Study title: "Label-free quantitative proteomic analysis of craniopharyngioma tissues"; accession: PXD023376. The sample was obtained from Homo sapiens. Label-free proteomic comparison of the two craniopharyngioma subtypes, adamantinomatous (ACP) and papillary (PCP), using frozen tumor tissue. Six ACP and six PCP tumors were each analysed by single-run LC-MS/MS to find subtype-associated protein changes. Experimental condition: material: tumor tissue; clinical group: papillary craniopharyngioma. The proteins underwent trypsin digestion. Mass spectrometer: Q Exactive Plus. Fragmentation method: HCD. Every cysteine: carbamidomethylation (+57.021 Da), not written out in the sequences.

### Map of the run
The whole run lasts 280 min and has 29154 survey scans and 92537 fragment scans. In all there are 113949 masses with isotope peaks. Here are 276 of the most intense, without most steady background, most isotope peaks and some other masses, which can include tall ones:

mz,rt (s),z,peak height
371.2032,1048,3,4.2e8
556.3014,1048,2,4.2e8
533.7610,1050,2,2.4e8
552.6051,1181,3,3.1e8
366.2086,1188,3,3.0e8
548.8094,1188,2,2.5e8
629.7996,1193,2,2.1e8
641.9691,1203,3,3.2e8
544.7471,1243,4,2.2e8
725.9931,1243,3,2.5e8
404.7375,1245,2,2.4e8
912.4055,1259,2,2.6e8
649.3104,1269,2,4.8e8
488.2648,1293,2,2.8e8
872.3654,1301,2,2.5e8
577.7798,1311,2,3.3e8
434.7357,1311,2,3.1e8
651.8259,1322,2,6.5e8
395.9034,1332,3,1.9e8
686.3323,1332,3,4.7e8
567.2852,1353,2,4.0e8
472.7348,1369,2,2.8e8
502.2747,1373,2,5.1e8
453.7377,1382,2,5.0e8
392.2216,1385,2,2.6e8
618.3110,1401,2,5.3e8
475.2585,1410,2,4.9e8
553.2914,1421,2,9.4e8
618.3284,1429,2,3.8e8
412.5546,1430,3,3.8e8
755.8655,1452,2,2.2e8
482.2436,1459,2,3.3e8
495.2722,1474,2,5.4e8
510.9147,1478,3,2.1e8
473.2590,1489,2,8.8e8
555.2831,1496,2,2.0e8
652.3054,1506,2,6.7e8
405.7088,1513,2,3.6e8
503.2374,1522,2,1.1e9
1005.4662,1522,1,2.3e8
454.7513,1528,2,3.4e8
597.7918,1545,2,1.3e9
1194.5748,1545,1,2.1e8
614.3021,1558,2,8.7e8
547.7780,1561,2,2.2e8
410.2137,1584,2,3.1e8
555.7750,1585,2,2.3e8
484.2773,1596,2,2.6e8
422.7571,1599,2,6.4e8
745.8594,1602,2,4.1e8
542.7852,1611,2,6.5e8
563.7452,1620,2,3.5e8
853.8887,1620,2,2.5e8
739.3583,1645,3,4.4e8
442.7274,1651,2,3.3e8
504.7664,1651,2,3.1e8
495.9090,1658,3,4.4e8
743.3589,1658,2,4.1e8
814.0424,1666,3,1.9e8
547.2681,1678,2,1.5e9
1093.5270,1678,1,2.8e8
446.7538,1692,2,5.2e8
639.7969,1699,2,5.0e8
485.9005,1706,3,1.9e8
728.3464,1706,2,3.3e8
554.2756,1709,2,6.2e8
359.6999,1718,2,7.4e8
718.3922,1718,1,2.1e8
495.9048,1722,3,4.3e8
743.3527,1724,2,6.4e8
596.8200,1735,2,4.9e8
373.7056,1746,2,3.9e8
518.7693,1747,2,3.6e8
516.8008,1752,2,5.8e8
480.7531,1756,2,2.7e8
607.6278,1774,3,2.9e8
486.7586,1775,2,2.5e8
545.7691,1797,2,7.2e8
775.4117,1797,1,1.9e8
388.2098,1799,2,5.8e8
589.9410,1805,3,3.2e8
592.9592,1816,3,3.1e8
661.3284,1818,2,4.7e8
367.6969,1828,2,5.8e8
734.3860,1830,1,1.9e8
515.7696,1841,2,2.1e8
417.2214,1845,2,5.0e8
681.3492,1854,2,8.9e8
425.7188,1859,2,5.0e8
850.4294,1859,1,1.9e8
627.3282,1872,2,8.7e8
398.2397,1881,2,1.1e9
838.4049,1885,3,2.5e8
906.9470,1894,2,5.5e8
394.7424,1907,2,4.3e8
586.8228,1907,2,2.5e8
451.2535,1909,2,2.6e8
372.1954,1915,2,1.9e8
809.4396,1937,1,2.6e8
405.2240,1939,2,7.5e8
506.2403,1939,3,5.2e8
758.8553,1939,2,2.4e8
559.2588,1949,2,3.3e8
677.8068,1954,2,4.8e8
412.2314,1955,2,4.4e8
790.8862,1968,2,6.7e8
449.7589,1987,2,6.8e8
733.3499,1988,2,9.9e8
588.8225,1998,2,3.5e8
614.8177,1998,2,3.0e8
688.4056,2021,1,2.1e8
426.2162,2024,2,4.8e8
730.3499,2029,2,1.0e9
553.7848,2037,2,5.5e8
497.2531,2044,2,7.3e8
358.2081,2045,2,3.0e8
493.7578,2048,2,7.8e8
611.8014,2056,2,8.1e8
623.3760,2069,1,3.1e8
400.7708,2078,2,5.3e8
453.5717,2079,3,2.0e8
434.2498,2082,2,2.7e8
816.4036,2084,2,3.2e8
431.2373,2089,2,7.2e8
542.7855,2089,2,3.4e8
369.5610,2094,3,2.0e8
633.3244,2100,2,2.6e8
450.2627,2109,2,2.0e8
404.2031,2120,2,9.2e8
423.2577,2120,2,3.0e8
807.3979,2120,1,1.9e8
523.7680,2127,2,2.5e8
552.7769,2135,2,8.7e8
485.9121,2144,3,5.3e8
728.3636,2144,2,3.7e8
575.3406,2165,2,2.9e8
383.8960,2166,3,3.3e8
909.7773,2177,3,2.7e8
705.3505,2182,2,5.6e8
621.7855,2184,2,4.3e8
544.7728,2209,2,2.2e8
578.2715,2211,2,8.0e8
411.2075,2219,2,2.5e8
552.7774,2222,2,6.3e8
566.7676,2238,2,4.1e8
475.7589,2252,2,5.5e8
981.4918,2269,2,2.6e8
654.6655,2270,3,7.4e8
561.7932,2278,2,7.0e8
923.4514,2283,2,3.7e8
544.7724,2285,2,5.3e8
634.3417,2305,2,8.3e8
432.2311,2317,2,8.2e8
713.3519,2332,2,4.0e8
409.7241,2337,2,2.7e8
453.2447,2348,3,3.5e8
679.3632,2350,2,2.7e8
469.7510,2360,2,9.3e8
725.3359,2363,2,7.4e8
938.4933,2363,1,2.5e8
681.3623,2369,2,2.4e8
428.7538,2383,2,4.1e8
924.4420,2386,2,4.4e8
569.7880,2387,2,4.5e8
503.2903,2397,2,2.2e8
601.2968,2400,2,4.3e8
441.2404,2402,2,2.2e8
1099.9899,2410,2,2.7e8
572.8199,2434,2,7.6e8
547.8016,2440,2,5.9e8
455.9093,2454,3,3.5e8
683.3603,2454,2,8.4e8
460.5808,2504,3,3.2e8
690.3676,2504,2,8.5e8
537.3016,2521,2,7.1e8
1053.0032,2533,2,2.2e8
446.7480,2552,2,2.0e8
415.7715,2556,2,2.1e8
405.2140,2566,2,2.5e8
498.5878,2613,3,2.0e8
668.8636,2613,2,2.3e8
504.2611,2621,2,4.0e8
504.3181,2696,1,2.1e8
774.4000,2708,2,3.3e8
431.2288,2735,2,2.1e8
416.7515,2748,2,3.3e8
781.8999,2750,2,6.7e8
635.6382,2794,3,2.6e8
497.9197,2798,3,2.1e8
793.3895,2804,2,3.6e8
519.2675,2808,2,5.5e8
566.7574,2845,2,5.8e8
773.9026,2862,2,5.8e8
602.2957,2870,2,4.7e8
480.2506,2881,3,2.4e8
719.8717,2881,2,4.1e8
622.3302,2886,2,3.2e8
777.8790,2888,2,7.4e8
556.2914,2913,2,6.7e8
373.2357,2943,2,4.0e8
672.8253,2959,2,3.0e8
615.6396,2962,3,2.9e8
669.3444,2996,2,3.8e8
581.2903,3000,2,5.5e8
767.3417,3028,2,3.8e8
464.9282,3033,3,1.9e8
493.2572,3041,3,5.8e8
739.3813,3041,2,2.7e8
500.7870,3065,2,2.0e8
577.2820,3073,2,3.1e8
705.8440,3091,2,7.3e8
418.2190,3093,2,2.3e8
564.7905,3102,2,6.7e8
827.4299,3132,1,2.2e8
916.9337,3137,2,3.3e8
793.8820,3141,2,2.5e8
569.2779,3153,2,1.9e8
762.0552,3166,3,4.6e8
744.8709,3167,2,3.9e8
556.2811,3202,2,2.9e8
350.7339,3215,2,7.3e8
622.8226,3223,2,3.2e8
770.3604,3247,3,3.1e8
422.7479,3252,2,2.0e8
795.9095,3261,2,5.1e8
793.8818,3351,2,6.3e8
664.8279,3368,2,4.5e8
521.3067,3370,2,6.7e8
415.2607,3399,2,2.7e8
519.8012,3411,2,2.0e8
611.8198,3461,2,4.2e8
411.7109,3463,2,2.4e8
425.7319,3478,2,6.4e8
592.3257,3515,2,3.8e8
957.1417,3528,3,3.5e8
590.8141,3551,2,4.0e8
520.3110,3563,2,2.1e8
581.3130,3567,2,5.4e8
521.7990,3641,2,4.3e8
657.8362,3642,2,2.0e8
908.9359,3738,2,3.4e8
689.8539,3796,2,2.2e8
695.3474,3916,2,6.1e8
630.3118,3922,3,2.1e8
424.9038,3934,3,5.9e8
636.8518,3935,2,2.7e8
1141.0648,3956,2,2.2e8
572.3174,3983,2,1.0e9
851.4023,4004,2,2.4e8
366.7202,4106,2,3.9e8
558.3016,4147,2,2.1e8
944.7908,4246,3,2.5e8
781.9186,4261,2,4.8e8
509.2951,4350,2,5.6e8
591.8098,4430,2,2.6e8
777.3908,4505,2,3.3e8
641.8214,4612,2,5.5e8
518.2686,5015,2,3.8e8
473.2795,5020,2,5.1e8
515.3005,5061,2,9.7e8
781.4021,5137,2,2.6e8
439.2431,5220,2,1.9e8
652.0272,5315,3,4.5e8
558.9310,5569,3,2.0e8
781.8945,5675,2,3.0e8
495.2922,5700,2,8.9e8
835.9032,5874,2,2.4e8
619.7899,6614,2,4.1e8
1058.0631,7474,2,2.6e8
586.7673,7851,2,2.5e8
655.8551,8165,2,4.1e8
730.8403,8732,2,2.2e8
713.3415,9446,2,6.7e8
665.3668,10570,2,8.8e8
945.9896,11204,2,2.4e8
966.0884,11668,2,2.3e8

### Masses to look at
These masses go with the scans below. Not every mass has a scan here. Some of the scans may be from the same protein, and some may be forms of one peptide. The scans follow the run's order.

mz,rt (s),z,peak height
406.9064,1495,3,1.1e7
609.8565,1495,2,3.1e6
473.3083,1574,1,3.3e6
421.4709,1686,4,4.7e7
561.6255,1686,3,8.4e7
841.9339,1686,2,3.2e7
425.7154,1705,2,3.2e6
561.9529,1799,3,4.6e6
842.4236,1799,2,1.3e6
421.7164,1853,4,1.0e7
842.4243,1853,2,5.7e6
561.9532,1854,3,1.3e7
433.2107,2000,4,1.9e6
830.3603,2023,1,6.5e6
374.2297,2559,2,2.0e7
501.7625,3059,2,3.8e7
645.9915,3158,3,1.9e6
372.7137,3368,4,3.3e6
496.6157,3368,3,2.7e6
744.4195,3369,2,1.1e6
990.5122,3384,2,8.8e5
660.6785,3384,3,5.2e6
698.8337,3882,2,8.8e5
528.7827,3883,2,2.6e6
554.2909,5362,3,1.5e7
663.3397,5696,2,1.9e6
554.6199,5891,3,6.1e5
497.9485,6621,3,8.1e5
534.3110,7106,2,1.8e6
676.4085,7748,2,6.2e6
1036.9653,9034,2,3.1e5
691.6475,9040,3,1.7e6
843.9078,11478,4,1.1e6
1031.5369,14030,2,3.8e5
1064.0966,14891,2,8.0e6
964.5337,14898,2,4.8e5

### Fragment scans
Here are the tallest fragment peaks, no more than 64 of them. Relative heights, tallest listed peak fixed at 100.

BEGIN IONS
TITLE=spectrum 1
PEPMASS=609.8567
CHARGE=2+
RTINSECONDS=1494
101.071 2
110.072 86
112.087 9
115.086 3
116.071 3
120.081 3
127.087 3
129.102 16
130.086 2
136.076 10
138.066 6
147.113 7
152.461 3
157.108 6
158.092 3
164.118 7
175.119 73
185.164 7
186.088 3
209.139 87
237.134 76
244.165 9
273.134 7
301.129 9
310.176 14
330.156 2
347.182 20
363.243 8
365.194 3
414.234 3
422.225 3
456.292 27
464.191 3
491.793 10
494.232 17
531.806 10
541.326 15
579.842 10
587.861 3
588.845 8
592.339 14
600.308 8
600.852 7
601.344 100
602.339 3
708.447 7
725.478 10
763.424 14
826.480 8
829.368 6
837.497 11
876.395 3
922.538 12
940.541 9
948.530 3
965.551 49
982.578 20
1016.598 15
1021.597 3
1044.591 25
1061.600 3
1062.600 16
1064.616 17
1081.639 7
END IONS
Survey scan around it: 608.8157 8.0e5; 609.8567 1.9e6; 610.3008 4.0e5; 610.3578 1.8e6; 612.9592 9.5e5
Interpretation: HVQELRPIAR (prob. 99%)
Source protein: Protein phosphatase Slingshot homolog 3 (SSH3, Q8TE77)
Fragment ions: 175.12 y1; 456.29 y4; 725.48 y6; 363.24 y6^2; 982.58 y8; 491.79 y8^2; 1081.64 y9; 541.33 y9^2; 237.13 b2; 365.19 b3; 494.23 b4; 763.42 b6; 1044.59 b9; 157.11 y1-H2O; 158.09 y1-NH3; 708.45 y6-NH3; 837.50 y7-NH3; 965.55 y8-NH3; 1064.62 y9-NH3; 347.18 b3-H2O; 422.23 b7-NH3^2; 209.14 a2; 1016.60 a9; 600.85 prec-H2O^2; 601.34 prec-NH3^2; 101.07 imm. Q; 110.07 imm. H; 112.09 imm. R-NH3

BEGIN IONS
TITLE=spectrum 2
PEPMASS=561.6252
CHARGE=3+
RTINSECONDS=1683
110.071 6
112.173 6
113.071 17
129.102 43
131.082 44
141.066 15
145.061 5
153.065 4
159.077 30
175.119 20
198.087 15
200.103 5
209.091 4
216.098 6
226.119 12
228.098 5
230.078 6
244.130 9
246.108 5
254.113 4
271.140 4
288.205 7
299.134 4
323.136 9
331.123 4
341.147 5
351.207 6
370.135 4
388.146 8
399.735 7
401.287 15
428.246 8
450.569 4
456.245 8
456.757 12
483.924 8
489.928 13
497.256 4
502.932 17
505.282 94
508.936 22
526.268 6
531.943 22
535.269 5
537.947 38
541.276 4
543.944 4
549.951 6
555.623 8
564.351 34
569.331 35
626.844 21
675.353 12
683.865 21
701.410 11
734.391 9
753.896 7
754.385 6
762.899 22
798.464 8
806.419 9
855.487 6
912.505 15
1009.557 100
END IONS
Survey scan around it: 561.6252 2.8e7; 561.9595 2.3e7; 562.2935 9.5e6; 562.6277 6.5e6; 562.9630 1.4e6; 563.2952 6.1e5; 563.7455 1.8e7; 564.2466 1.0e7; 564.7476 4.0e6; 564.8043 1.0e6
Interpretation: ASGTNDKPGGPHYILR (prob. 99%)
Source protein: Delta-1-pyrroline-5-carboxylate dehydrogenase, mitochondrial (ALDH4A1, P30038)
Fragment ions: 175.12 y1; 288.21 y2; 401.29 y3; 564.35 y4; 701.41 y5; 351.21 y5^2; 798.46 y6; 399.74 y6^2; 855.49 y7; 428.25 y7^2; 912.51 y8; 456.76 y8^2; 1009.56 y9; 505.28 y9^2; 569.33 y10^2; 626.84 y11^2; 683.87 y12^2; 734.39 y13^2; 489.93 y13^3; 762.90 y14^2; 508.94 y14^3; 806.42 y15^2; 537.95 y15^3; 159.08 b2; 216.10 b3; 675.35 y12-NH3^2; 753.90 y14-H2O^2; 754.39 y14-NH3^2; 141.07 b2-H2O; 198.09 b3-H2O; 299.13 b4-H2O; 131.08 a2; 555.62 prec-H2O^3; 145.06 int SG; 228.10 int SGT-H2O; 230.08 int ND; 244.13 int DK; 246.11 int SGT; 331.12 int TND; 388.15 int GTND; 110.07 imm. H

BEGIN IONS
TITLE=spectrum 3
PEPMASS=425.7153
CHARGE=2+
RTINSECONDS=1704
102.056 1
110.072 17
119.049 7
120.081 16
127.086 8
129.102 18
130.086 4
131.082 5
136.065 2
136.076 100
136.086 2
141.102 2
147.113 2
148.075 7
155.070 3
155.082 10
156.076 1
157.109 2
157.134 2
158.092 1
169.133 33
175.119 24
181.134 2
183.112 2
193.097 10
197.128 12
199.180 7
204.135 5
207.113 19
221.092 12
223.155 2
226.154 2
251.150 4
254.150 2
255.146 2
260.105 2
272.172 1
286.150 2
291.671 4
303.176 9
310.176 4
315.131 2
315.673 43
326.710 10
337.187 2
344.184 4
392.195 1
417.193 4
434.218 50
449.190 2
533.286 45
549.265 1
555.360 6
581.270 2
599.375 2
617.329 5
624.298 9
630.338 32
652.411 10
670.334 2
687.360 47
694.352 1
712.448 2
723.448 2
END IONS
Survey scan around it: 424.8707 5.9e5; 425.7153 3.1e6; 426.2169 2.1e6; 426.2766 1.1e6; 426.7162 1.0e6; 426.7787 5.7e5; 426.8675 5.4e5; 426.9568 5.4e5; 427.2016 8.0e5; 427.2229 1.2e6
Interpretation: YGPVMQR (prob. 99%)
Source protein: Nck-associated protein 1 (NCKAP1, Q9Y2A7)
Fragment ions: 175.12 y1; 303.18 y2; 434.22 y3; 533.29 y4; 630.34 y5; 315.67 y5^2; 687.36 y6; 344.18 y6^2; 221.09 b2; 157.11 y1-H2O; 158.09 y1-NH3; 286.15 y2-NH3; 417.19 y3-NH3; 670.33 y6-NH3; 193.10 a2; 127.09 int GP-CO; 155.08 int GP; 169.13 int PV-CO; 197.13 int PV; 254.15 int GPV; 260.11 int MQ; 136.08 imm. Y

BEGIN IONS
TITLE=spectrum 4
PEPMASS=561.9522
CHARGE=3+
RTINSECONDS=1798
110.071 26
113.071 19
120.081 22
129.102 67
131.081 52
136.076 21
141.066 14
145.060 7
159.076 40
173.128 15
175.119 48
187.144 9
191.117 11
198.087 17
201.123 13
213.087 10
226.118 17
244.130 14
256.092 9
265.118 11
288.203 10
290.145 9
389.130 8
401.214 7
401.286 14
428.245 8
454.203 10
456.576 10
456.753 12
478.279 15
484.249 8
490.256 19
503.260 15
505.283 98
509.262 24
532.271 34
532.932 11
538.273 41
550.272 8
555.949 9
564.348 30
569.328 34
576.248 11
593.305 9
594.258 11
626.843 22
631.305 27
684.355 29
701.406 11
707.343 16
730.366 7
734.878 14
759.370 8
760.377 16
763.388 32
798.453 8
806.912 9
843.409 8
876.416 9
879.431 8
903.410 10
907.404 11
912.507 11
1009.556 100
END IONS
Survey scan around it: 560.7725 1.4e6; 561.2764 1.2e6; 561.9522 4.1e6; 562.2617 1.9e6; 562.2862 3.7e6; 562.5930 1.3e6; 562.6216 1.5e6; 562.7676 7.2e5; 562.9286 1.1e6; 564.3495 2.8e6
Compared with scan 2, this peptide measures about 0.98 Da heavier. The peaks in common include scan 2's y6, y7^2, y8, y8^2, y9, y9^2, y10^2 and y11^2. Shifted by that mass, divided by the ion's charge: that scan's y12^2 to 684.36, y13^2 to 734.88, y13^3 to 490.26, y14^2 to 763.39, y14^3 to 509.26.
Interpretation: ASGTN(deam)DKPGGPHYILR (prob. 99%)
Source protein: Delta-1-pyrroline-5-carboxylate dehydrogenase, mitochondrial (ALDH4A1, P30038)
Fragment ions: 175.12 y1; 288.20 y2; 401.29 y3; 564.35 y4; 701.41 y5; 798.45 y6; 428.25 y7^2; 912.51 y8; 456.75 y8^2; 1009.56 y9; 505.28 y9^2; 569.33 y10^2; 626.84 y11^2; 684.36 y12^2; 734.88 y13^2; 490.26 y13^3; 763.39 y14^2; 509.26 y14^3; 806.91 y15^2; 538.27 y15^3; 159.08 b2; 141.07 b2-H2O; 198.09 b3-H2O; 131.08 a2; 555.95 prec-H2O^3; 145.06 int SG; 244.13 int DK; 389.13 int GTN(deam)D; 110.07 imm. H; 136.08 imm. Y

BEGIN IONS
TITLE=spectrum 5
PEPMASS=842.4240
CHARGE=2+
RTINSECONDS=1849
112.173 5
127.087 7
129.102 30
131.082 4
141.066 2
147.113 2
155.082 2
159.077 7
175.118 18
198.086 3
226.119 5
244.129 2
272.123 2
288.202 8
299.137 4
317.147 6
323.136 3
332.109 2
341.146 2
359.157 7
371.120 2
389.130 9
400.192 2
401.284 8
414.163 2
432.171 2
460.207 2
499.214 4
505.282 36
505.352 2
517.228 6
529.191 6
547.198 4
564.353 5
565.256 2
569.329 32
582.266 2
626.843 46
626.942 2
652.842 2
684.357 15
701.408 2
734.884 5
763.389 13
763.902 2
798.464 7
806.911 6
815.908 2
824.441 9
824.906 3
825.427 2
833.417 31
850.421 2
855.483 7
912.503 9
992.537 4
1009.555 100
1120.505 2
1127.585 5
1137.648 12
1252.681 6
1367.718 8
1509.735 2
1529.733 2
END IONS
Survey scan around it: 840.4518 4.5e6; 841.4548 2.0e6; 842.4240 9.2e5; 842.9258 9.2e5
Same neutral mass as scan 4, at another charge. The peaks in common include that scan's y9, y9^2, y10^2, y11^2, y12^2, y13^2, y14^2 and y15^2.
Interpretation: ASGTN(deam)DKPGGPHYILR (prob. 99%)
Source protein: Delta-1-pyrroline-5-carboxylate dehydrogenase, mitochondrial (ALDH4A1, P30038)
Fragment ions: 175.12 y1; 288.20 y2; 401.28 y3; 564.35 y4; 701.41 y5; 798.46 y6; 855.48 y7; 912.50 y8; 1009.56 y9; 505.28 y9^2; 1137.65 y10; 569.33 y10^2; 1252.68 y11; 626.84 y11^2; 1367.72 y12; 684.36 y12^2; 734.88 y13^2; 763.39 y14^2; 806.91 y15^2; 159.08 b2; 317.15 b4; 432.17 b5; 547.20 b6; 1120.51 b12; 1509.74 b15; 992.54 y9-NH3; 141.07 b2-H2O; 198.09 b3-H2O; 299.14 b4-H2O; 414.16 b5-H2O; 529.19 b6-H2O; 131.08 a2; 833.42 prec-H2O^2; 127.09 int PG-CO; 155.08 int PG; 244.13 int DK; 332.11 int TN(deam)D; 359.16 int N(deam)DK; 389.13 int GTN(deam)D; 460.21 int TN(deam)DK

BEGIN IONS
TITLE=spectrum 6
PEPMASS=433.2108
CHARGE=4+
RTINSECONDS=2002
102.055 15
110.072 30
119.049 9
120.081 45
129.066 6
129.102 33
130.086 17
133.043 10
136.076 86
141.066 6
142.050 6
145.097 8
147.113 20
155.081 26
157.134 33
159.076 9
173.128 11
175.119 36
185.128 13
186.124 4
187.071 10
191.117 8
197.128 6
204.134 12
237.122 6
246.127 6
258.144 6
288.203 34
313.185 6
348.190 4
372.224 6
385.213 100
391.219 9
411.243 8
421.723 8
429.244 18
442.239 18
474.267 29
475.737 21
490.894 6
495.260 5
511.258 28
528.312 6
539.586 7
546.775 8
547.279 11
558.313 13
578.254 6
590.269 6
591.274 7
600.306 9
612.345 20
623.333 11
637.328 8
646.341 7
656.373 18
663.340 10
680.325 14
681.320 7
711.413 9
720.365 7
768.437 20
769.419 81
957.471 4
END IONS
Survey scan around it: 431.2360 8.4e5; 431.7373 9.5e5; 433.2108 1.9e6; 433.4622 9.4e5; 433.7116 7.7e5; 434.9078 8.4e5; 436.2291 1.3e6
Interpretation: LAGECGGKN(deam)FHFVHR (prob. 95%)
Source protein: Delta-1-pyrroline-5-carboxylate dehydrogenase, mitochondrial (ALDH4A1, P30038)
Fragment ions: 175.12 y1; 411.24 y3; 558.31 y4; 348.19 y5^2; 421.72 y6^2; 957.47 y7; 600.31 y10^2; 680.33 y11^2; 539.59 y14^3; 185.13 b2; 578.25 b11-NH3^2; 157.13 a2; 102.06 imm. E; 110.07 imm. H; 120.08 imm. F; 133.04 imm. C(cam)

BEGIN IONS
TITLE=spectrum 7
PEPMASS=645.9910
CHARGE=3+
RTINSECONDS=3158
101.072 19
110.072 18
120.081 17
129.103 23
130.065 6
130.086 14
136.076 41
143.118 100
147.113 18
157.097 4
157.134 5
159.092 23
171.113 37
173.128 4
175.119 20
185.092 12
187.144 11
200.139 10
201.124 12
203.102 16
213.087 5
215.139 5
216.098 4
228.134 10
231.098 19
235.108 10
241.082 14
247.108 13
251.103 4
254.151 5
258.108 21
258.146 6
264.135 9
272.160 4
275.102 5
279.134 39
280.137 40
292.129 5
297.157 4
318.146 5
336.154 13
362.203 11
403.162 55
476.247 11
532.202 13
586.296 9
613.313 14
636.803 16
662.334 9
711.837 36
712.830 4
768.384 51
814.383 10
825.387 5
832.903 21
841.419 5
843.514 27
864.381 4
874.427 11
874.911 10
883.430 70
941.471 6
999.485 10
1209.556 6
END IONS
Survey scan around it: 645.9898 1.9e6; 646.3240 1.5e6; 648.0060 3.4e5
Interpretation: AVTELGRP(ox)AAEYWNSQK (prob. 70%)
Source protein: HLA class II histocompatibility antigen, DP beta 1 chain (HLA-DPB1, P04440), if the peptide is right
Fragment ions: 147.11 y1; 362.20 y3; 476.25 y4; 662.33 y5; 825.39 y6; 1209.56 y10; 711.84 y12^2; 768.38 y13^2; 832.90 y14^2; 883.43 y15^2; 171.11 b2; 272.16 b3; 129.10 y1-H2O; 130.09 y1-NH3; 258.15 y2-NH3; 874.43 y15-H2O^2; 874.91 y15-NH3^2; 254.15 b3-H2O; 143.12 a2; 157.10 int P(ox)A-CO; 173.13 int VT-CO; 185.09 int P(ox)A; 201.12 int VT; 203.10 int TE-CO; 213.09 int TE-H2O; 216.10 int SQ; 231.10 int TE; 101.07 imm. Q; 136.08 imm. Y; 159.09 imm. W

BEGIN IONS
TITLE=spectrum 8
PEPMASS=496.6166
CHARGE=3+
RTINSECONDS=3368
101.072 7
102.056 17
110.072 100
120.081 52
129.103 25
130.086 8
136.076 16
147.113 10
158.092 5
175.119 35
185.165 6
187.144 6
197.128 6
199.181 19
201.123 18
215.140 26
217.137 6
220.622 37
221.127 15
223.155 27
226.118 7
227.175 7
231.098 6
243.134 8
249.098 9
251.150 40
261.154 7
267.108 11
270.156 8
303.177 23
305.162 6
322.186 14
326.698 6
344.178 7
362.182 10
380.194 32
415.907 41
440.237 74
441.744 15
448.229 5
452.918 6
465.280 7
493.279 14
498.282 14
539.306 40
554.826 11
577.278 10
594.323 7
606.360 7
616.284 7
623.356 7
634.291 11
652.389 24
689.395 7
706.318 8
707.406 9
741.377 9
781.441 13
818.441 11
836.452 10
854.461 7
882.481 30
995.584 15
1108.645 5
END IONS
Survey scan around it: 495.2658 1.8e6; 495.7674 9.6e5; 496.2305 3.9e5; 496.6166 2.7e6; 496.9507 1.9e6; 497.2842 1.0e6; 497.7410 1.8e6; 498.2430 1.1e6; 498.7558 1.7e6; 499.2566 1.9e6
Interpretation: LEHLITELVHQR (prob. 99%)
Source protein: Cytoplasmic dynein 1 heavy chain 1 (DYNC1H1, Q14204)
Fragment ions: 175.12 y1; 303.18 y2; 440.24 y3; 220.62 y3^2; 539.31 y4; 270.16 y4^2; 652.39 y5; 326.70 y5^2; 882.48 y7; 441.74 y7^2; 498.28 y8^2; 1108.65 y9; 554.83 y9^2; 623.36 y10^2; 415.91 y10^3; 243.13 b2; 380.19 b3; 493.28 b4; 606.36 b5; 707.41 b6; 836.45 b7; 158.09 y1-NH3; 362.18 b3-H2O; 689.40 b6-H2O; 818.44 b7-H2O; 215.14 a2; 465.28 a4; 199.18 int LI-CO; 223.16 int HL-CO; 227.18 int LI; 231.10 int TE; 249.10 int EH-H2O; 251.15 int HL; 267.11 int EH; 101.07 imm. Q; 102.06 imm. E; 110.07 imm. H

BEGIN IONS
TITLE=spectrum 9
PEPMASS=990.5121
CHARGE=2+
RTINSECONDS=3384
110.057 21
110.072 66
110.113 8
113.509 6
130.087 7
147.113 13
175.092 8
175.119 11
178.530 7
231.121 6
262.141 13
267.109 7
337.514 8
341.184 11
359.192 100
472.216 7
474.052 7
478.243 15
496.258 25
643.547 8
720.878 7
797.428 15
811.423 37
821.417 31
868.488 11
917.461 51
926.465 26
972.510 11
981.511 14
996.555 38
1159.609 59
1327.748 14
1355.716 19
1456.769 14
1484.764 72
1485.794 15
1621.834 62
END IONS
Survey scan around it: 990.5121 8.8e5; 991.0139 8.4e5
Interpretation: RELQELVQYPVEHPDK (prob. 99%)
Source protein: Transitional endoplasmic reticulum ATPase (VCP, P55072)
Fragment ions: 147.11 y1; 262.14 y2; 359.19 y3; 496.26 y4; 821.42 y7; 868.49 b7; 996.56 b8; 1159.61 b9; 1355.72 b11; 1484.76 b12; 1621.83 b13; 811.42 b13^2; 917.46 b15^2; 130.09 y1-NH3; 341.18 y3-H2O; 478.24 y4-H2O; 981.51 prec-H2O^2; 267.11 int EH; 110.07 imm. H

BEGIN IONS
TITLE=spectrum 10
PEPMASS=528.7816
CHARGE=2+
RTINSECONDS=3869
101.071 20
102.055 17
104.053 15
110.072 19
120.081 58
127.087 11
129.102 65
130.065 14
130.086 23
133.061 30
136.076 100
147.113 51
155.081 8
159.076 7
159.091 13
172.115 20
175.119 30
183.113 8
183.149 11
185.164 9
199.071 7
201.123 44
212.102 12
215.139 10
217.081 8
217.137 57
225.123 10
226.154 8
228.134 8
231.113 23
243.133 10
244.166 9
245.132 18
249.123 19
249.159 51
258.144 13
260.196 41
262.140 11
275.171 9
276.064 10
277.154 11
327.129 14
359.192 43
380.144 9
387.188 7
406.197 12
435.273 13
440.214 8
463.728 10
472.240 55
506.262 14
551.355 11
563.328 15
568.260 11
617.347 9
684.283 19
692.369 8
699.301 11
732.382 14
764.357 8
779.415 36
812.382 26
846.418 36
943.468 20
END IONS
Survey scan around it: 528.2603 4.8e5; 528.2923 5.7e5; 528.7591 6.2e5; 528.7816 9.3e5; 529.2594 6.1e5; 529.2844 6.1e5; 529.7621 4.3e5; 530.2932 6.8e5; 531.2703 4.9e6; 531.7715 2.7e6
Interpretation: LPNDLEDLK (prob. 99%)
Source protein: Laminin subunit alpha-3 (LAMA3, Q16787)
Fragment ions: 147.11 y1; 260.20 y2; 617.35 y5; 732.38 y6; 846.42 y7; 943.47 y8; 472.24 y8^2; 440.21 b4; 129.10 y1-H2O; 130.09 y1-NH3; 463.73 y8-NH3^2; 183.15 a2; 327.13 int PND; 684.28 int PNDLED; 102.06 imm. E

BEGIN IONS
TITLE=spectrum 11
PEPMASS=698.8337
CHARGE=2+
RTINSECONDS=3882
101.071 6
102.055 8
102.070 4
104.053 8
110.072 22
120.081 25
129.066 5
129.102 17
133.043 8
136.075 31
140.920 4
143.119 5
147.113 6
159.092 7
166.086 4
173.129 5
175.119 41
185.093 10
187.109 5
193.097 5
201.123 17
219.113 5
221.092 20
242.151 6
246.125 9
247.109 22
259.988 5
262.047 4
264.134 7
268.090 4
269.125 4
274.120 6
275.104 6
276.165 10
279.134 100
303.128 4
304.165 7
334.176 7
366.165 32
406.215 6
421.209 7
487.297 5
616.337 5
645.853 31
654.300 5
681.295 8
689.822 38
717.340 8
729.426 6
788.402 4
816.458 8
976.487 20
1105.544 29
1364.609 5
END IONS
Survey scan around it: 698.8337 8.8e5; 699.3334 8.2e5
Interpretation: QYECSLEQALR (prob. 90%)
Source protein: Protein phosphatase Slingshot homolog 3 (SSH3, Q8TE77)
Fragment ions: 175.12 y1; 487.30 y4; 616.34 y5; 729.43 y6; 816.46 y7; 976.49 y8; 1105.54 y9; 274.12 b2-H2O; 275.10 b2-NH3; 101.07 a1; 264.13 a2; 689.82 prec-H2O^2; 102.06 imm. E; 133.04 imm. C(cam); 136.08 imm. Y

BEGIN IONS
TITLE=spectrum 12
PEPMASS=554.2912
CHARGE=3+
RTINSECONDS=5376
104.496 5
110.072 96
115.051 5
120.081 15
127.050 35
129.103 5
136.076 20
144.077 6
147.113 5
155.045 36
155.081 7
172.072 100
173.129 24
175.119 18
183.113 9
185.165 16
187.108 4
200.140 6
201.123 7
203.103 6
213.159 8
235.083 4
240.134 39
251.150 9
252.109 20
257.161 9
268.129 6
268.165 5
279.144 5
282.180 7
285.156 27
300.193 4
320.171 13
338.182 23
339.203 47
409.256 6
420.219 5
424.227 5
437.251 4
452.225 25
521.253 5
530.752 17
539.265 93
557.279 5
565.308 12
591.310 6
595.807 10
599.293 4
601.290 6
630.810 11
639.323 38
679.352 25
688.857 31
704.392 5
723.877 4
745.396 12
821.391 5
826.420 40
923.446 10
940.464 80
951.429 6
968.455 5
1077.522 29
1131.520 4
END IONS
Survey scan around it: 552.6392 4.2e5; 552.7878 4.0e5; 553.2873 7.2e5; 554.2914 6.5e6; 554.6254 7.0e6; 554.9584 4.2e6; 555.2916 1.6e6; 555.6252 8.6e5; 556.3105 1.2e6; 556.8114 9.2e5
Interpretation: GNLVSIHNFNINYR (prob. 99%)
Source protein: Bone marrow proteoglycan (PRG2, P13727)
Fragment ions: 175.12 y1; 338.18 y2; 452.23 y3; 565.31 y4; 679.35 y5; 826.42 y6; 940.46 y7; 1077.52 y8; 539.27 y8^2; 595.81 y9^2; 639.32 y10^2; 688.86 y11^2; 745.40 y12^2; 172.07 b2; 285.16 b3; 320.17 y2-H2O; 923.45 y7-NH3; 530.75 y8-NH3^2; 630.81 y10-NH3^2; 155.05 b2-NH3; 268.13 b3-NH3; 144.08 a2; 257.16 a3; 173.13 int SI-CO; 183.11 int SI-H2O; 185.17 int LV-CO; 187.11 int VS; 201.12 int SI; 213.16 int LV; 251.15 int IH; 252.11 int HN; 282.18 int LVS-H2O; 300.19 int LVS; 437.25 int VSIH; 110.07 imm. H; 120.08 imm. F; 136.08 imm. Y

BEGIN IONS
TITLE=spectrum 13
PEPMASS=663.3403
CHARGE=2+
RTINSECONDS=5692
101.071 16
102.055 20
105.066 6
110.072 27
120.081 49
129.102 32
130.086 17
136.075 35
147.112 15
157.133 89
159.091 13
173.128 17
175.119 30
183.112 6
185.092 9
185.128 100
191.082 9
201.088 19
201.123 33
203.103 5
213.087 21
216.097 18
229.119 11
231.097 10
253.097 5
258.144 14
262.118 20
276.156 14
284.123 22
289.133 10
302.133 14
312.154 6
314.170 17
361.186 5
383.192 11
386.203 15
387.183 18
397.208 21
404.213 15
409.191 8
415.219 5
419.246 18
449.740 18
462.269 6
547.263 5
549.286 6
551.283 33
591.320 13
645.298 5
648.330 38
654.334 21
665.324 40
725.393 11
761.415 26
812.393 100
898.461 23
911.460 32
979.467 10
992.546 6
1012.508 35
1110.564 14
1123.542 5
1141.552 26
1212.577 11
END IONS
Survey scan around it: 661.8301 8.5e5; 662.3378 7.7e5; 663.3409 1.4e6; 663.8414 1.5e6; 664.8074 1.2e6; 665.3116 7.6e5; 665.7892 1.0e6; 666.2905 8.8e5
Interpretation: LAETVFNFQEK (prob. 99%)
Source protein: Cytoplasmic dynein 1 heavy chain 1 (DYNC1H1, Q14204)
Fragment ions: 147.11 y1; 276.16 y2; 404.21 y3; 551.28 y4; 665.32 y5; 812.39 y6; 911.46 y7; 1012.51 y8; 1141.55 y9; 1212.58 y10; 185.13 b2; 314.17 b3; 415.22 b4; 129.10 y1-H2O; 130.09 y1-NH3; 258.14 y2-H2O; 386.20 y3-H2O; 387.18 y3-NH3; 1123.54 y9-H2O; 397.21 b4-H2O; 157.13 a2; 654.33 prec-H2O^2; 173.13 int TV-CO; 183.11 int TV-H2O; 201.09 int AE; 201.12 int TV; 203.10 int ET-CO; 213.09 int ET-H2O; 231.10 int ET; 262.12 int FN; 284.12 int AET-H2O; 302.13 int AET; 361.19 int VFN; 101.07 imm. Q; 102.06 imm. E; 120.08 imm. F

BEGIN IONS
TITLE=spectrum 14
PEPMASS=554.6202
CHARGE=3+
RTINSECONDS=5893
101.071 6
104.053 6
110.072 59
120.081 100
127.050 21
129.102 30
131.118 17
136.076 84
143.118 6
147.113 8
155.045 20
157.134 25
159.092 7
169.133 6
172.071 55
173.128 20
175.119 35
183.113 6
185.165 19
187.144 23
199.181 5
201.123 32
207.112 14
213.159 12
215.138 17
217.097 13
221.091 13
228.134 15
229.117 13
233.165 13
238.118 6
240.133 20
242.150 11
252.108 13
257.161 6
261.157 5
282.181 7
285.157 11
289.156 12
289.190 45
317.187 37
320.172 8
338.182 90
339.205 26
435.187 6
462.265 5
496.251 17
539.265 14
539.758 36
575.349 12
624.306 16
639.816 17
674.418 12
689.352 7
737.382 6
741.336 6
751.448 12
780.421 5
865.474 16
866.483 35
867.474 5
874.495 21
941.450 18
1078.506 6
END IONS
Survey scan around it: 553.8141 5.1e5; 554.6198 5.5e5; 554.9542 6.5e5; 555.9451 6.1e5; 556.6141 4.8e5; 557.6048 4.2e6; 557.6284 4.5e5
Relative to scan 12, this peptide measures about 0.99 Da heavier. Recurring here: that scan's b2, b3, y1 and y2. Shifted by that mass, divided by the ion's charge: scan 12's y7 to 941.45, y8 to 1078.51, y8^2 to 539.76, y10^2 to 639.82, y11^2 to 689.35.
Interpretation: GNLVSIHNFNIN(deam)YR (prob. 75%); or GNLVSIHN(deam)FNINYR (prob. 10%); or GNLVSIHNFN(deam)INYR (prob. 10%)
Source protein: Bone marrow proteoglycan (PRG2, P13727)
Fragment ions for the first candidate: 175.12 y1; 338.18 y2; 941.45 y7; 1078.51 y8; 539.76 y8^2; 639.82 y10^2; 689.35 y11^2; 172.07 b2; 285.16 b3; 320.17 y2-H2O; 737.38 y12-NH3^2; 155.05 b2-NH3; 257.16 a3; 173.13 int SI-CO; 183.11 int SI-H2O; 185.17 int LV-CO; 201.12 int SI; 213.16 int LV; 228.13 int NL; 229.12 int IN(deam); 252.11 int HN; 110.07 imm. H; 120.08 imm. F; 136.08 imm. Y

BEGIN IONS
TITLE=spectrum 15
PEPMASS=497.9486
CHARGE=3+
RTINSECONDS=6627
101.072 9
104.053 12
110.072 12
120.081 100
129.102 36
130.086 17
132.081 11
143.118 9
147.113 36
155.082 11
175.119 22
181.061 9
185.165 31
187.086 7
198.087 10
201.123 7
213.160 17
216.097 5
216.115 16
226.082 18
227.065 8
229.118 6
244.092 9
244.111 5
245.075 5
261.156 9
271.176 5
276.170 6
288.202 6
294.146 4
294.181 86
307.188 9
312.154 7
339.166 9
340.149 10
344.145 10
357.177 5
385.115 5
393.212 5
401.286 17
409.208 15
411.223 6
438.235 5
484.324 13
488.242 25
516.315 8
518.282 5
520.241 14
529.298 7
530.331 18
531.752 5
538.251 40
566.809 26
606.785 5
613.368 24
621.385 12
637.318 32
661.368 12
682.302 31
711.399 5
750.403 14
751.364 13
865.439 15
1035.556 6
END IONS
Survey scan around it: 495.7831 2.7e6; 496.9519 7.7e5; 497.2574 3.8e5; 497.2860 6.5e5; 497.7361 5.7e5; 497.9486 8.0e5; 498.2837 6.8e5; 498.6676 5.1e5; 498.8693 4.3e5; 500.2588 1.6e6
Interpretation: VLFPGIEDHPVLR (prob. 99%)
Source protein: Plexin-A2 (PLXNA2, O75051) (or a close relative)
Fragment ions: 175.12 y1; 288.20 y2; 484.32 y4; 621.39 y5; 1035.56 y9; 518.28 y9^2; 566.81 y10^2; 213.16 b2; 271.18 y2-NH3; 185.17 a2; 110.07 imm. H; 120.08 imm. F

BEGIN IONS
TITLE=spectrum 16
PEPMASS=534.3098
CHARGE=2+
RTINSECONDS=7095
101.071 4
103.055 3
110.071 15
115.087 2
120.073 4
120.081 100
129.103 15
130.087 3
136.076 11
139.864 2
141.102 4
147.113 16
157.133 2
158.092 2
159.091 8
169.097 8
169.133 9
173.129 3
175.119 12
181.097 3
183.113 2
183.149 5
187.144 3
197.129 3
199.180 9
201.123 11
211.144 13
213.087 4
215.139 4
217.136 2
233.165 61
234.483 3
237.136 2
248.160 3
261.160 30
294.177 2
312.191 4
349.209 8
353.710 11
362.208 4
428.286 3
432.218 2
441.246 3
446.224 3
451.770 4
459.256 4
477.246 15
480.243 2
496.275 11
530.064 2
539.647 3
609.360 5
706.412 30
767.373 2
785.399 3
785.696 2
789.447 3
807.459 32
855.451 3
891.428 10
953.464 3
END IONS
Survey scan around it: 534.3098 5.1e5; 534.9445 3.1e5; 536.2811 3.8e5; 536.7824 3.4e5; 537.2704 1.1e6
Interpretation: FLTPLFTTK (prob. 99%)
Source protein: Ammonium transporter Rh type A (RHAG, Q02094)
Fragment ions: 147.11 y1; 248.16 y2; 349.21 y3; 496.28 y4; 609.36 y5; 706.41 y6; 353.71 y6^2; 807.46 y7; 261.16 b2; 362.21 b3; 459.26 b4; 129.10 y1-H2O; 130.09 y1-NH3; 789.45 y7-H2O; 451.77 y8-H2O^2; 441.25 b4-H2O; 233.17 a2; 183.15 int PL-CO; 187.14 int LT-CO; 197.13 int LT-H2O; 211.14 int PL; 215.14 int LT; 312.19 int LTP; 120.08 imm. F

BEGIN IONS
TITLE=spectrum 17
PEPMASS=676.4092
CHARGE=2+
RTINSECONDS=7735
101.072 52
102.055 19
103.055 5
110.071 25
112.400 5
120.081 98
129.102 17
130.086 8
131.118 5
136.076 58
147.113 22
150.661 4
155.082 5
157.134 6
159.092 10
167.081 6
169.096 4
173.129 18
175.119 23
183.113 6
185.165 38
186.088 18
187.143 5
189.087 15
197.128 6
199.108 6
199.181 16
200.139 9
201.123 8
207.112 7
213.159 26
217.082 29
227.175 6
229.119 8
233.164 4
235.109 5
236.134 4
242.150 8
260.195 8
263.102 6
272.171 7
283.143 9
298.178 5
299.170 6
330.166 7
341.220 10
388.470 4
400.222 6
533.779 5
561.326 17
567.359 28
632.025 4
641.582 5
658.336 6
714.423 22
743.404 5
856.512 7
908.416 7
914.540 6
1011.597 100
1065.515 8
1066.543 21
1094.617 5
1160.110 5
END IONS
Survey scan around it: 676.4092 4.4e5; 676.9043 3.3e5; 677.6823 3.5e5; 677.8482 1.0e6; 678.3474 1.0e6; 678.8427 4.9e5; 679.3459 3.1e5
Interpretation: VLQPTVFPVVPR (prob. 99%)
Source protein: Long-chain-fatty-acid--CoA ligase 1 (ACSL1, P33121)
Fragment ions: 175.12 y1; 272.17 y2; 567.36 y5; 714.42 y6; 914.54 y8; 1011.60 y9; 213.16 b2; 341.22 b3; 561.33 y10-H2O^2; 185.17 a2; 173.13 int TV-CO; 183.11 int TV-H2O; 197.13 int PV; 199.11 int PT; 201.12 int TV; 242.15 int LQ; 298.18 int PTV; 101.07 imm. Q; 120.08 imm. F

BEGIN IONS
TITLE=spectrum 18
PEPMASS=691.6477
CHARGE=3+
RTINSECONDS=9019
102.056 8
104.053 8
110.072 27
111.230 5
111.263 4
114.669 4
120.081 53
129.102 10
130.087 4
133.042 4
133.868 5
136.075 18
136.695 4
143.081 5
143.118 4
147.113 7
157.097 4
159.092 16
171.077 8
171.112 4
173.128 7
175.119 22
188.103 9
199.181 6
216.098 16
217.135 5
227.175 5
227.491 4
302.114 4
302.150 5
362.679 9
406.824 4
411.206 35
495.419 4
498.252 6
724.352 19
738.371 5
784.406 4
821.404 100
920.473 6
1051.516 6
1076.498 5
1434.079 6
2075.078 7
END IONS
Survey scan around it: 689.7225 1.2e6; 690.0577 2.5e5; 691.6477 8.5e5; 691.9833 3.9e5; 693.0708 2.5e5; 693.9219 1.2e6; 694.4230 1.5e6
Interpretation: NTFWDVDGSMVPPEWHR (prob. 90%)
Source protein: NADH dehydrogenase [ubiquinone] 1 alpha subcomplex subunit 12 (NDUFA12, Q9UI09)
Fragment ions: 175.12 y1; 498.25 y3; 724.35 y5; 362.68 y5^2; 821.40 y6; 411.21 y6^2; 920.47 y7; 1051.52 y8; 216.10 b2; 188.10 a2; 302.11 int WD; 102.06 imm. E; 104.05 imm. M; 110.07 imm. H; 120.08 imm. F; 159.09 imm. W

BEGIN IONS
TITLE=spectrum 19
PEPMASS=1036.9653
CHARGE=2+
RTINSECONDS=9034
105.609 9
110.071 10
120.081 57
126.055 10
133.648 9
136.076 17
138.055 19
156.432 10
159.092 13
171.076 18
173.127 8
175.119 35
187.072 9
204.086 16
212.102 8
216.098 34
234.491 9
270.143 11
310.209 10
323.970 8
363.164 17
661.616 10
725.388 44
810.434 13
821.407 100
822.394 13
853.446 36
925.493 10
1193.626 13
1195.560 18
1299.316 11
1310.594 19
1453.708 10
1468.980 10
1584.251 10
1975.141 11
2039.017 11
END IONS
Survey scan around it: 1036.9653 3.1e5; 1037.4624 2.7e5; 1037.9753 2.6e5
Same neutral mass as scan 18, in a different charge state and at about the same time. The peaks in common include that scan's b2, y1 and y6.
Interpretation: NTFWDVDGSMVPPEWHR (prob. 90%)
Source protein: NADH dehydrogenase [ubiquinone] 1 alpha subcomplex subunit 12 (NDUFA12, Q9UI09)
Fragment ions: 175.12 y1; 821.41 y6; 1195.56 y10; 1310.59 y11; 216.10 b2; 363.16 b3; 110.07 imm. H; 120.08 imm. F; 159.09 imm. W

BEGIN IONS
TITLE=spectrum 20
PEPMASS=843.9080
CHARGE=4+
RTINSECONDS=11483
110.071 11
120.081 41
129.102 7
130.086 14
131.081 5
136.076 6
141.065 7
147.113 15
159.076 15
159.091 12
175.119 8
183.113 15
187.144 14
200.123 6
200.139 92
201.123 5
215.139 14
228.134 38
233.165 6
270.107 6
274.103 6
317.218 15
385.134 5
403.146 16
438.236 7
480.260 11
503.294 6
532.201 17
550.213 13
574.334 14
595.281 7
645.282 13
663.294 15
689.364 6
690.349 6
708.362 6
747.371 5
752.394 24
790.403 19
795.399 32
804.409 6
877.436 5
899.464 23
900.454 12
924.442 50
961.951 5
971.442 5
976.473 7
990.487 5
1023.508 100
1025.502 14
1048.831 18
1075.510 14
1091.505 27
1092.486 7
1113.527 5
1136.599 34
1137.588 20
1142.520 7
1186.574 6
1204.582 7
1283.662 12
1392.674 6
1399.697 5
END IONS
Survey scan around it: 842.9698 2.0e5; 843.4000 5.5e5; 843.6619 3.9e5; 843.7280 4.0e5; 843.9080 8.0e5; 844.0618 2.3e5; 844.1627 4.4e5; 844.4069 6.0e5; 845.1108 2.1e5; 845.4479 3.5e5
Interpretation: NLSQ(deam)ILSDREEIAHNMQSTLDDATDAWGIK (prob. 15%); or NLSQILSDREEIAHNMQSTLDDATDAWGIK as its M+1 isotope (prob. 15%); or NLSQILSDREEIAHN(deam)MQSTLDDATDAWGIK (prob. 5%)
Source protein: Stomatin (STOM, P27105), if the peptide is right
Fragment ions for the first candidate: 147.11 y1; 317.22 y3; 503.29 y4; 574.33 y5; 689.36 y6; 790.40 y7; 976.47 y9; 1091.51 y10; 1204.58 y11; 1392.67 y13; 228.13 b2; 1399.70 b12; 804.41 b14^2; 129.10 y1-H2O; 130.09 y1-NH3; 1186.57 y11-H2O; 795.40 b14-H2O^2; 1025.50 b18-H2O^2; 200.14 a2; 403.15 int DDAT; 110.07 imm. H; 159.09 imm. W

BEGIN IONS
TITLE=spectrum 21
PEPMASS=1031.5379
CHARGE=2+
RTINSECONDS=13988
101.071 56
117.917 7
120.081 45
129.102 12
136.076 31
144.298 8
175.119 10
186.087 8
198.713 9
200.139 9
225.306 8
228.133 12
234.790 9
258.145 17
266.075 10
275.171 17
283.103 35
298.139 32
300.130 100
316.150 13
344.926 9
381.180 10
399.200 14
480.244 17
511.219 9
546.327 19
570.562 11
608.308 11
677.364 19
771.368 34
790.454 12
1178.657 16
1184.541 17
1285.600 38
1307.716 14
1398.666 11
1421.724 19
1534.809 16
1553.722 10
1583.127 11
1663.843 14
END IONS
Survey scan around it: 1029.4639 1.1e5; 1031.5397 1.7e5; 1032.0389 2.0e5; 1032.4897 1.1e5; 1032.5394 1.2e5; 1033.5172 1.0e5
Interpretation: NGQVELNEFLQLMSAIQK (prob. 99%)
Source protein: Glycerol-3-phosphate dehydrogenase, mitochondrial (GPD2, P43304)
Fragment ions: 275.17 y2; 546.33 y5; 677.36 y6; 790.45 y7; 1178.66 y10; 1307.72 y11; 1421.72 y12; 1534.81 y13; 1663.84 y14; 300.13 b3; 399.20 b4; 129.10 y1-H2O; 258.15 y2-NH3; 283.10 b3-NH3; 511.22 b5-NH3; 186.09 int GQ; 200.14 int QV-CO; 228.13 int QV; 101.07 imm. Q; 120.08 imm. F

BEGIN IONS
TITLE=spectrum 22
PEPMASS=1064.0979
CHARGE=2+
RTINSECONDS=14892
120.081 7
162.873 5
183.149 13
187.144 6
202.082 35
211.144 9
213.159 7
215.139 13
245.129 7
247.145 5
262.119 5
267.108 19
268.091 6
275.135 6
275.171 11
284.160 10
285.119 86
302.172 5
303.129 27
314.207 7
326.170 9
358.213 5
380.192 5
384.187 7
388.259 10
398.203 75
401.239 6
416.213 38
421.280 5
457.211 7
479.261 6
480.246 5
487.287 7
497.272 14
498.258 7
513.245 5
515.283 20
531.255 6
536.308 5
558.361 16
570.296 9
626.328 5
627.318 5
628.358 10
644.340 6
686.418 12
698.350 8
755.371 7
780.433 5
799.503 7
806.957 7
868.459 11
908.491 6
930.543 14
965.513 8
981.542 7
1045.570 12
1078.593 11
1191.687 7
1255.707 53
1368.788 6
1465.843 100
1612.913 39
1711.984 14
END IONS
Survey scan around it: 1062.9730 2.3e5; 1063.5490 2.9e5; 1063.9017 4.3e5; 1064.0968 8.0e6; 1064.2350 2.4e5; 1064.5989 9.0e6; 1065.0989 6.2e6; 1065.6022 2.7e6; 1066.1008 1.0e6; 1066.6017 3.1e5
Interpretation: NSTIVFPLPIDMLQGIIGAK (prob. 99%)
Source protein: Stomatin (STOM, P27105)
Fragment ions: 275.17 y3; 388.26 y4; 558.36 y6; 686.42 y7; 799.50 y8; 930.54 y9; 1045.57 y10; 1255.71 y12; 628.36 y12^2; 1368.79 y13; 1465.84 y14; 1612.91 y15; 806.96 y15^2; 1711.98 y16; 202.08 b2; 303.13 b3; 416.21 b4; 515.28 b5; 285.12 b3-H2O; 398.20 b4-H2O; 497.27 b5-H2O; 498.26 b5-NH3; 644.34 b6-H2O; 275.14 a3; 487.29 a5; 183.15 int PL-CO; 187.14 int TI-CO; 211.14 int PL; 213.16 int IV; 215.14 int TI; 245.13 int FP; 247.15 int VF; 284.16 int STI-H2O; 302.17 int STI; 314.21 int TIV; 326.17 int PID; 358.21 int FPL; 401.24 int STIV; 421.28 int PLPI; 457.21 int PIDM; 536.31 int PLPID; 570.30 int PIDML; 698.35 int PIDMLQ; 120.08 imm. F

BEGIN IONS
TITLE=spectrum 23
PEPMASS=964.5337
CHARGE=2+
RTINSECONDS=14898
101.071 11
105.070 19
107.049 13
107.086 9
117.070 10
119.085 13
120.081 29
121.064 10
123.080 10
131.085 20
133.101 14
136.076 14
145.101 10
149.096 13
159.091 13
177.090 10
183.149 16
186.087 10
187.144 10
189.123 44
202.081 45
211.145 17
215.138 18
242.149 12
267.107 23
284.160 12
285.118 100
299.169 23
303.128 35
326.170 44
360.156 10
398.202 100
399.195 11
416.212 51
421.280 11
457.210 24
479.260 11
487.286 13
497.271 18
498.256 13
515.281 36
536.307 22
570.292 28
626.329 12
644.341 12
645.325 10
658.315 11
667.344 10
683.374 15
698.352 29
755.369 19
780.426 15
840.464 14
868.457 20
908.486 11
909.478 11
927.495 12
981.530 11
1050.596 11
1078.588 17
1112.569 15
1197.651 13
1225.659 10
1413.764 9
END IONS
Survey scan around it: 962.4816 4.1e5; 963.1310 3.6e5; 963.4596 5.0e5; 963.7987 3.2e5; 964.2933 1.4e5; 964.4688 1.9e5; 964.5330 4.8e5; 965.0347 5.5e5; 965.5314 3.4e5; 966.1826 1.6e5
Compared with scan 22, the neutral mass is about 199.13 Da lighter. Shared peaks include that scan's b2, b3, b4 and b5. Shifted by that mass: scan 22's y7 to 487.29 (y5 here), y15 to 1413.76 (y13 here).
Interpretation: NSTIVFPLPIDMLQGIIG (prob. 90%)
Source protein: Stomatin (STOM, P27105)
Fragment ions: 189.12 y2; 487.29 y5; 1413.76 y13; 202.08 b2; 303.13 b3; 416.21 b4; 515.28 b5; 1197.65 b11; 285.12 b3-H2O; 398.20 b4-H2O; 497.27 b5-H2O; 498.26 b5-NH3; 644.34 b6-H2O; 645.33 b6-NH3; 183.15 int PL-CO; 186.09 int QG; 187.14 int TI-CO; 211.15 int PL; 215.14 int TI; 242.15 int LQ; 299.17 int LQG; 326.17 int PID; 360.16 int IDM; 421.28 int PLPI; 457.21 int PIDM; 536.31 int PLPID; 570.29 int PIDML; 667.34 int PLPIDM; 698.35 int PIDMLQ; 101.07 imm. Q; 120.08 imm. F

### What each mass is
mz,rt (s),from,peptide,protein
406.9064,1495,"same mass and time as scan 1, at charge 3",HVQELRPIAR,SSH3
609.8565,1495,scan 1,HVQELRPIAR,SSH3
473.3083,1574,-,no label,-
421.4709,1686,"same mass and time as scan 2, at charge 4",ASGTNDKPGGPHYILR,ALDH4A1
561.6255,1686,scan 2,ASGTNDKPGGPHYILR,ALDH4A1
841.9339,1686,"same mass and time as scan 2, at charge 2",ASGTNDKPGGPHYILR,ALDH4A1
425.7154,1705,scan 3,YGPVMQR,NCKAP1
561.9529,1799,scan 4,ASGTN(deam)DKPGGPHYILR,ALDH4A1
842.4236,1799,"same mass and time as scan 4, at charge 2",ASGTN(deam)DKPGGPHYILR,ALDH4A1
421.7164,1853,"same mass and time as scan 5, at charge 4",ASGTN(deam)DKPGGPHYILR,ALDH4A1
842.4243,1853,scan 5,ASGTN(deam)DKPGGPHYILR,ALDH4A1
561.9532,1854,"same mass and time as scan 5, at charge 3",ASGTN(deam)DKPGGPHYILR,ALDH4A1
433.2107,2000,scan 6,LAGECGGKN(deam)FHFVHR,ALDH4A1
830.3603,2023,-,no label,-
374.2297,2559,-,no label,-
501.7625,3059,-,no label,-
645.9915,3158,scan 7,AVTELGRP(ox)AAEYWNSQK (uncertain),"HLA-DPB1, if the peptide is right"
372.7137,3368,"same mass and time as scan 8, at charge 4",LEHLITELVHQR,DYNC1H1
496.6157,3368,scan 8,LEHLITELVHQR,DYNC1H1
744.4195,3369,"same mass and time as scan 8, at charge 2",LEHLITELVHQR,DYNC1H1
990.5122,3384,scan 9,RELQELVQYPVEHPDK,VCP
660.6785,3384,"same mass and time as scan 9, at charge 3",RELQELVQYPVEHPDK,VCP
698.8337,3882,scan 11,QYECSLEQALR,SSH3
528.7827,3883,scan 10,LPNDLEDLK,LAMA3
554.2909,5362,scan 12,GNLVSIHNFNINYR,PRG2
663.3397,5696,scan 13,LAETVFNFQEK,DYNC1H1
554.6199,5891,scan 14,GNLVSIHNFNIN(deam)YR (site uncertain),PRG2
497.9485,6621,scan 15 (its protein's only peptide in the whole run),VLFPGIEDHPVLR,PLXNA2 (or a close relative) (rests on one peptide)
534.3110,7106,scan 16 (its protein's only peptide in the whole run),FLTPLFTTK,RHAG (rests on one peptide)
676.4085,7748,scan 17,VLQPTVFPVVPR,ACSL1
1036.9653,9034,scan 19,NTFWDVDGSMVPPEWHR,NDUFA12
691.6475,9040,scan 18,NTFWDVDGSMVPPEWHR,NDUFA12
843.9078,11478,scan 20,NLSQ(deam)ILSDREEIAHNMQSTLDDATDAWGIK (only a guess),"STOM, if the peptide is right"
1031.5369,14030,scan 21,NGQVELNEFLQLMSAIQK,GPD2
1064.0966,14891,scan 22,NSTIVFPLPIDMLQGIIGAK,STOM
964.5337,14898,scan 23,NSTIVFPLPIDMLQGIIG,STOM

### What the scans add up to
- Scans 1 and 11: 2 peptides of Protein phosphatase Slingshot homolog 3 (SSH3, Q8TE77). These scans cover residues 431-451 of its 659 residues.
- Scans 2, 4, 5 and 6: 2 peptides of Delta-1-pyrroline-5-carboxylate dehydrogenase, mitochondrial (ALDH4A1, P30038). These scans cover residues 311-325 and 525-540 of its 563 residues.
- Scans 8 and 13: 2 peptides of Cytoplasmic dynein 1 heavy chain 1 (DYNC1H1, Q14204). These scans cover residues 836-846 and 1808-1819 of its 4646 residues.
- Scans 22 and 23: 2 peptides of Stomatin (STOM, P27105). These scans cover residues 264-283 of its 288 residues. Scan 20 may belong here too.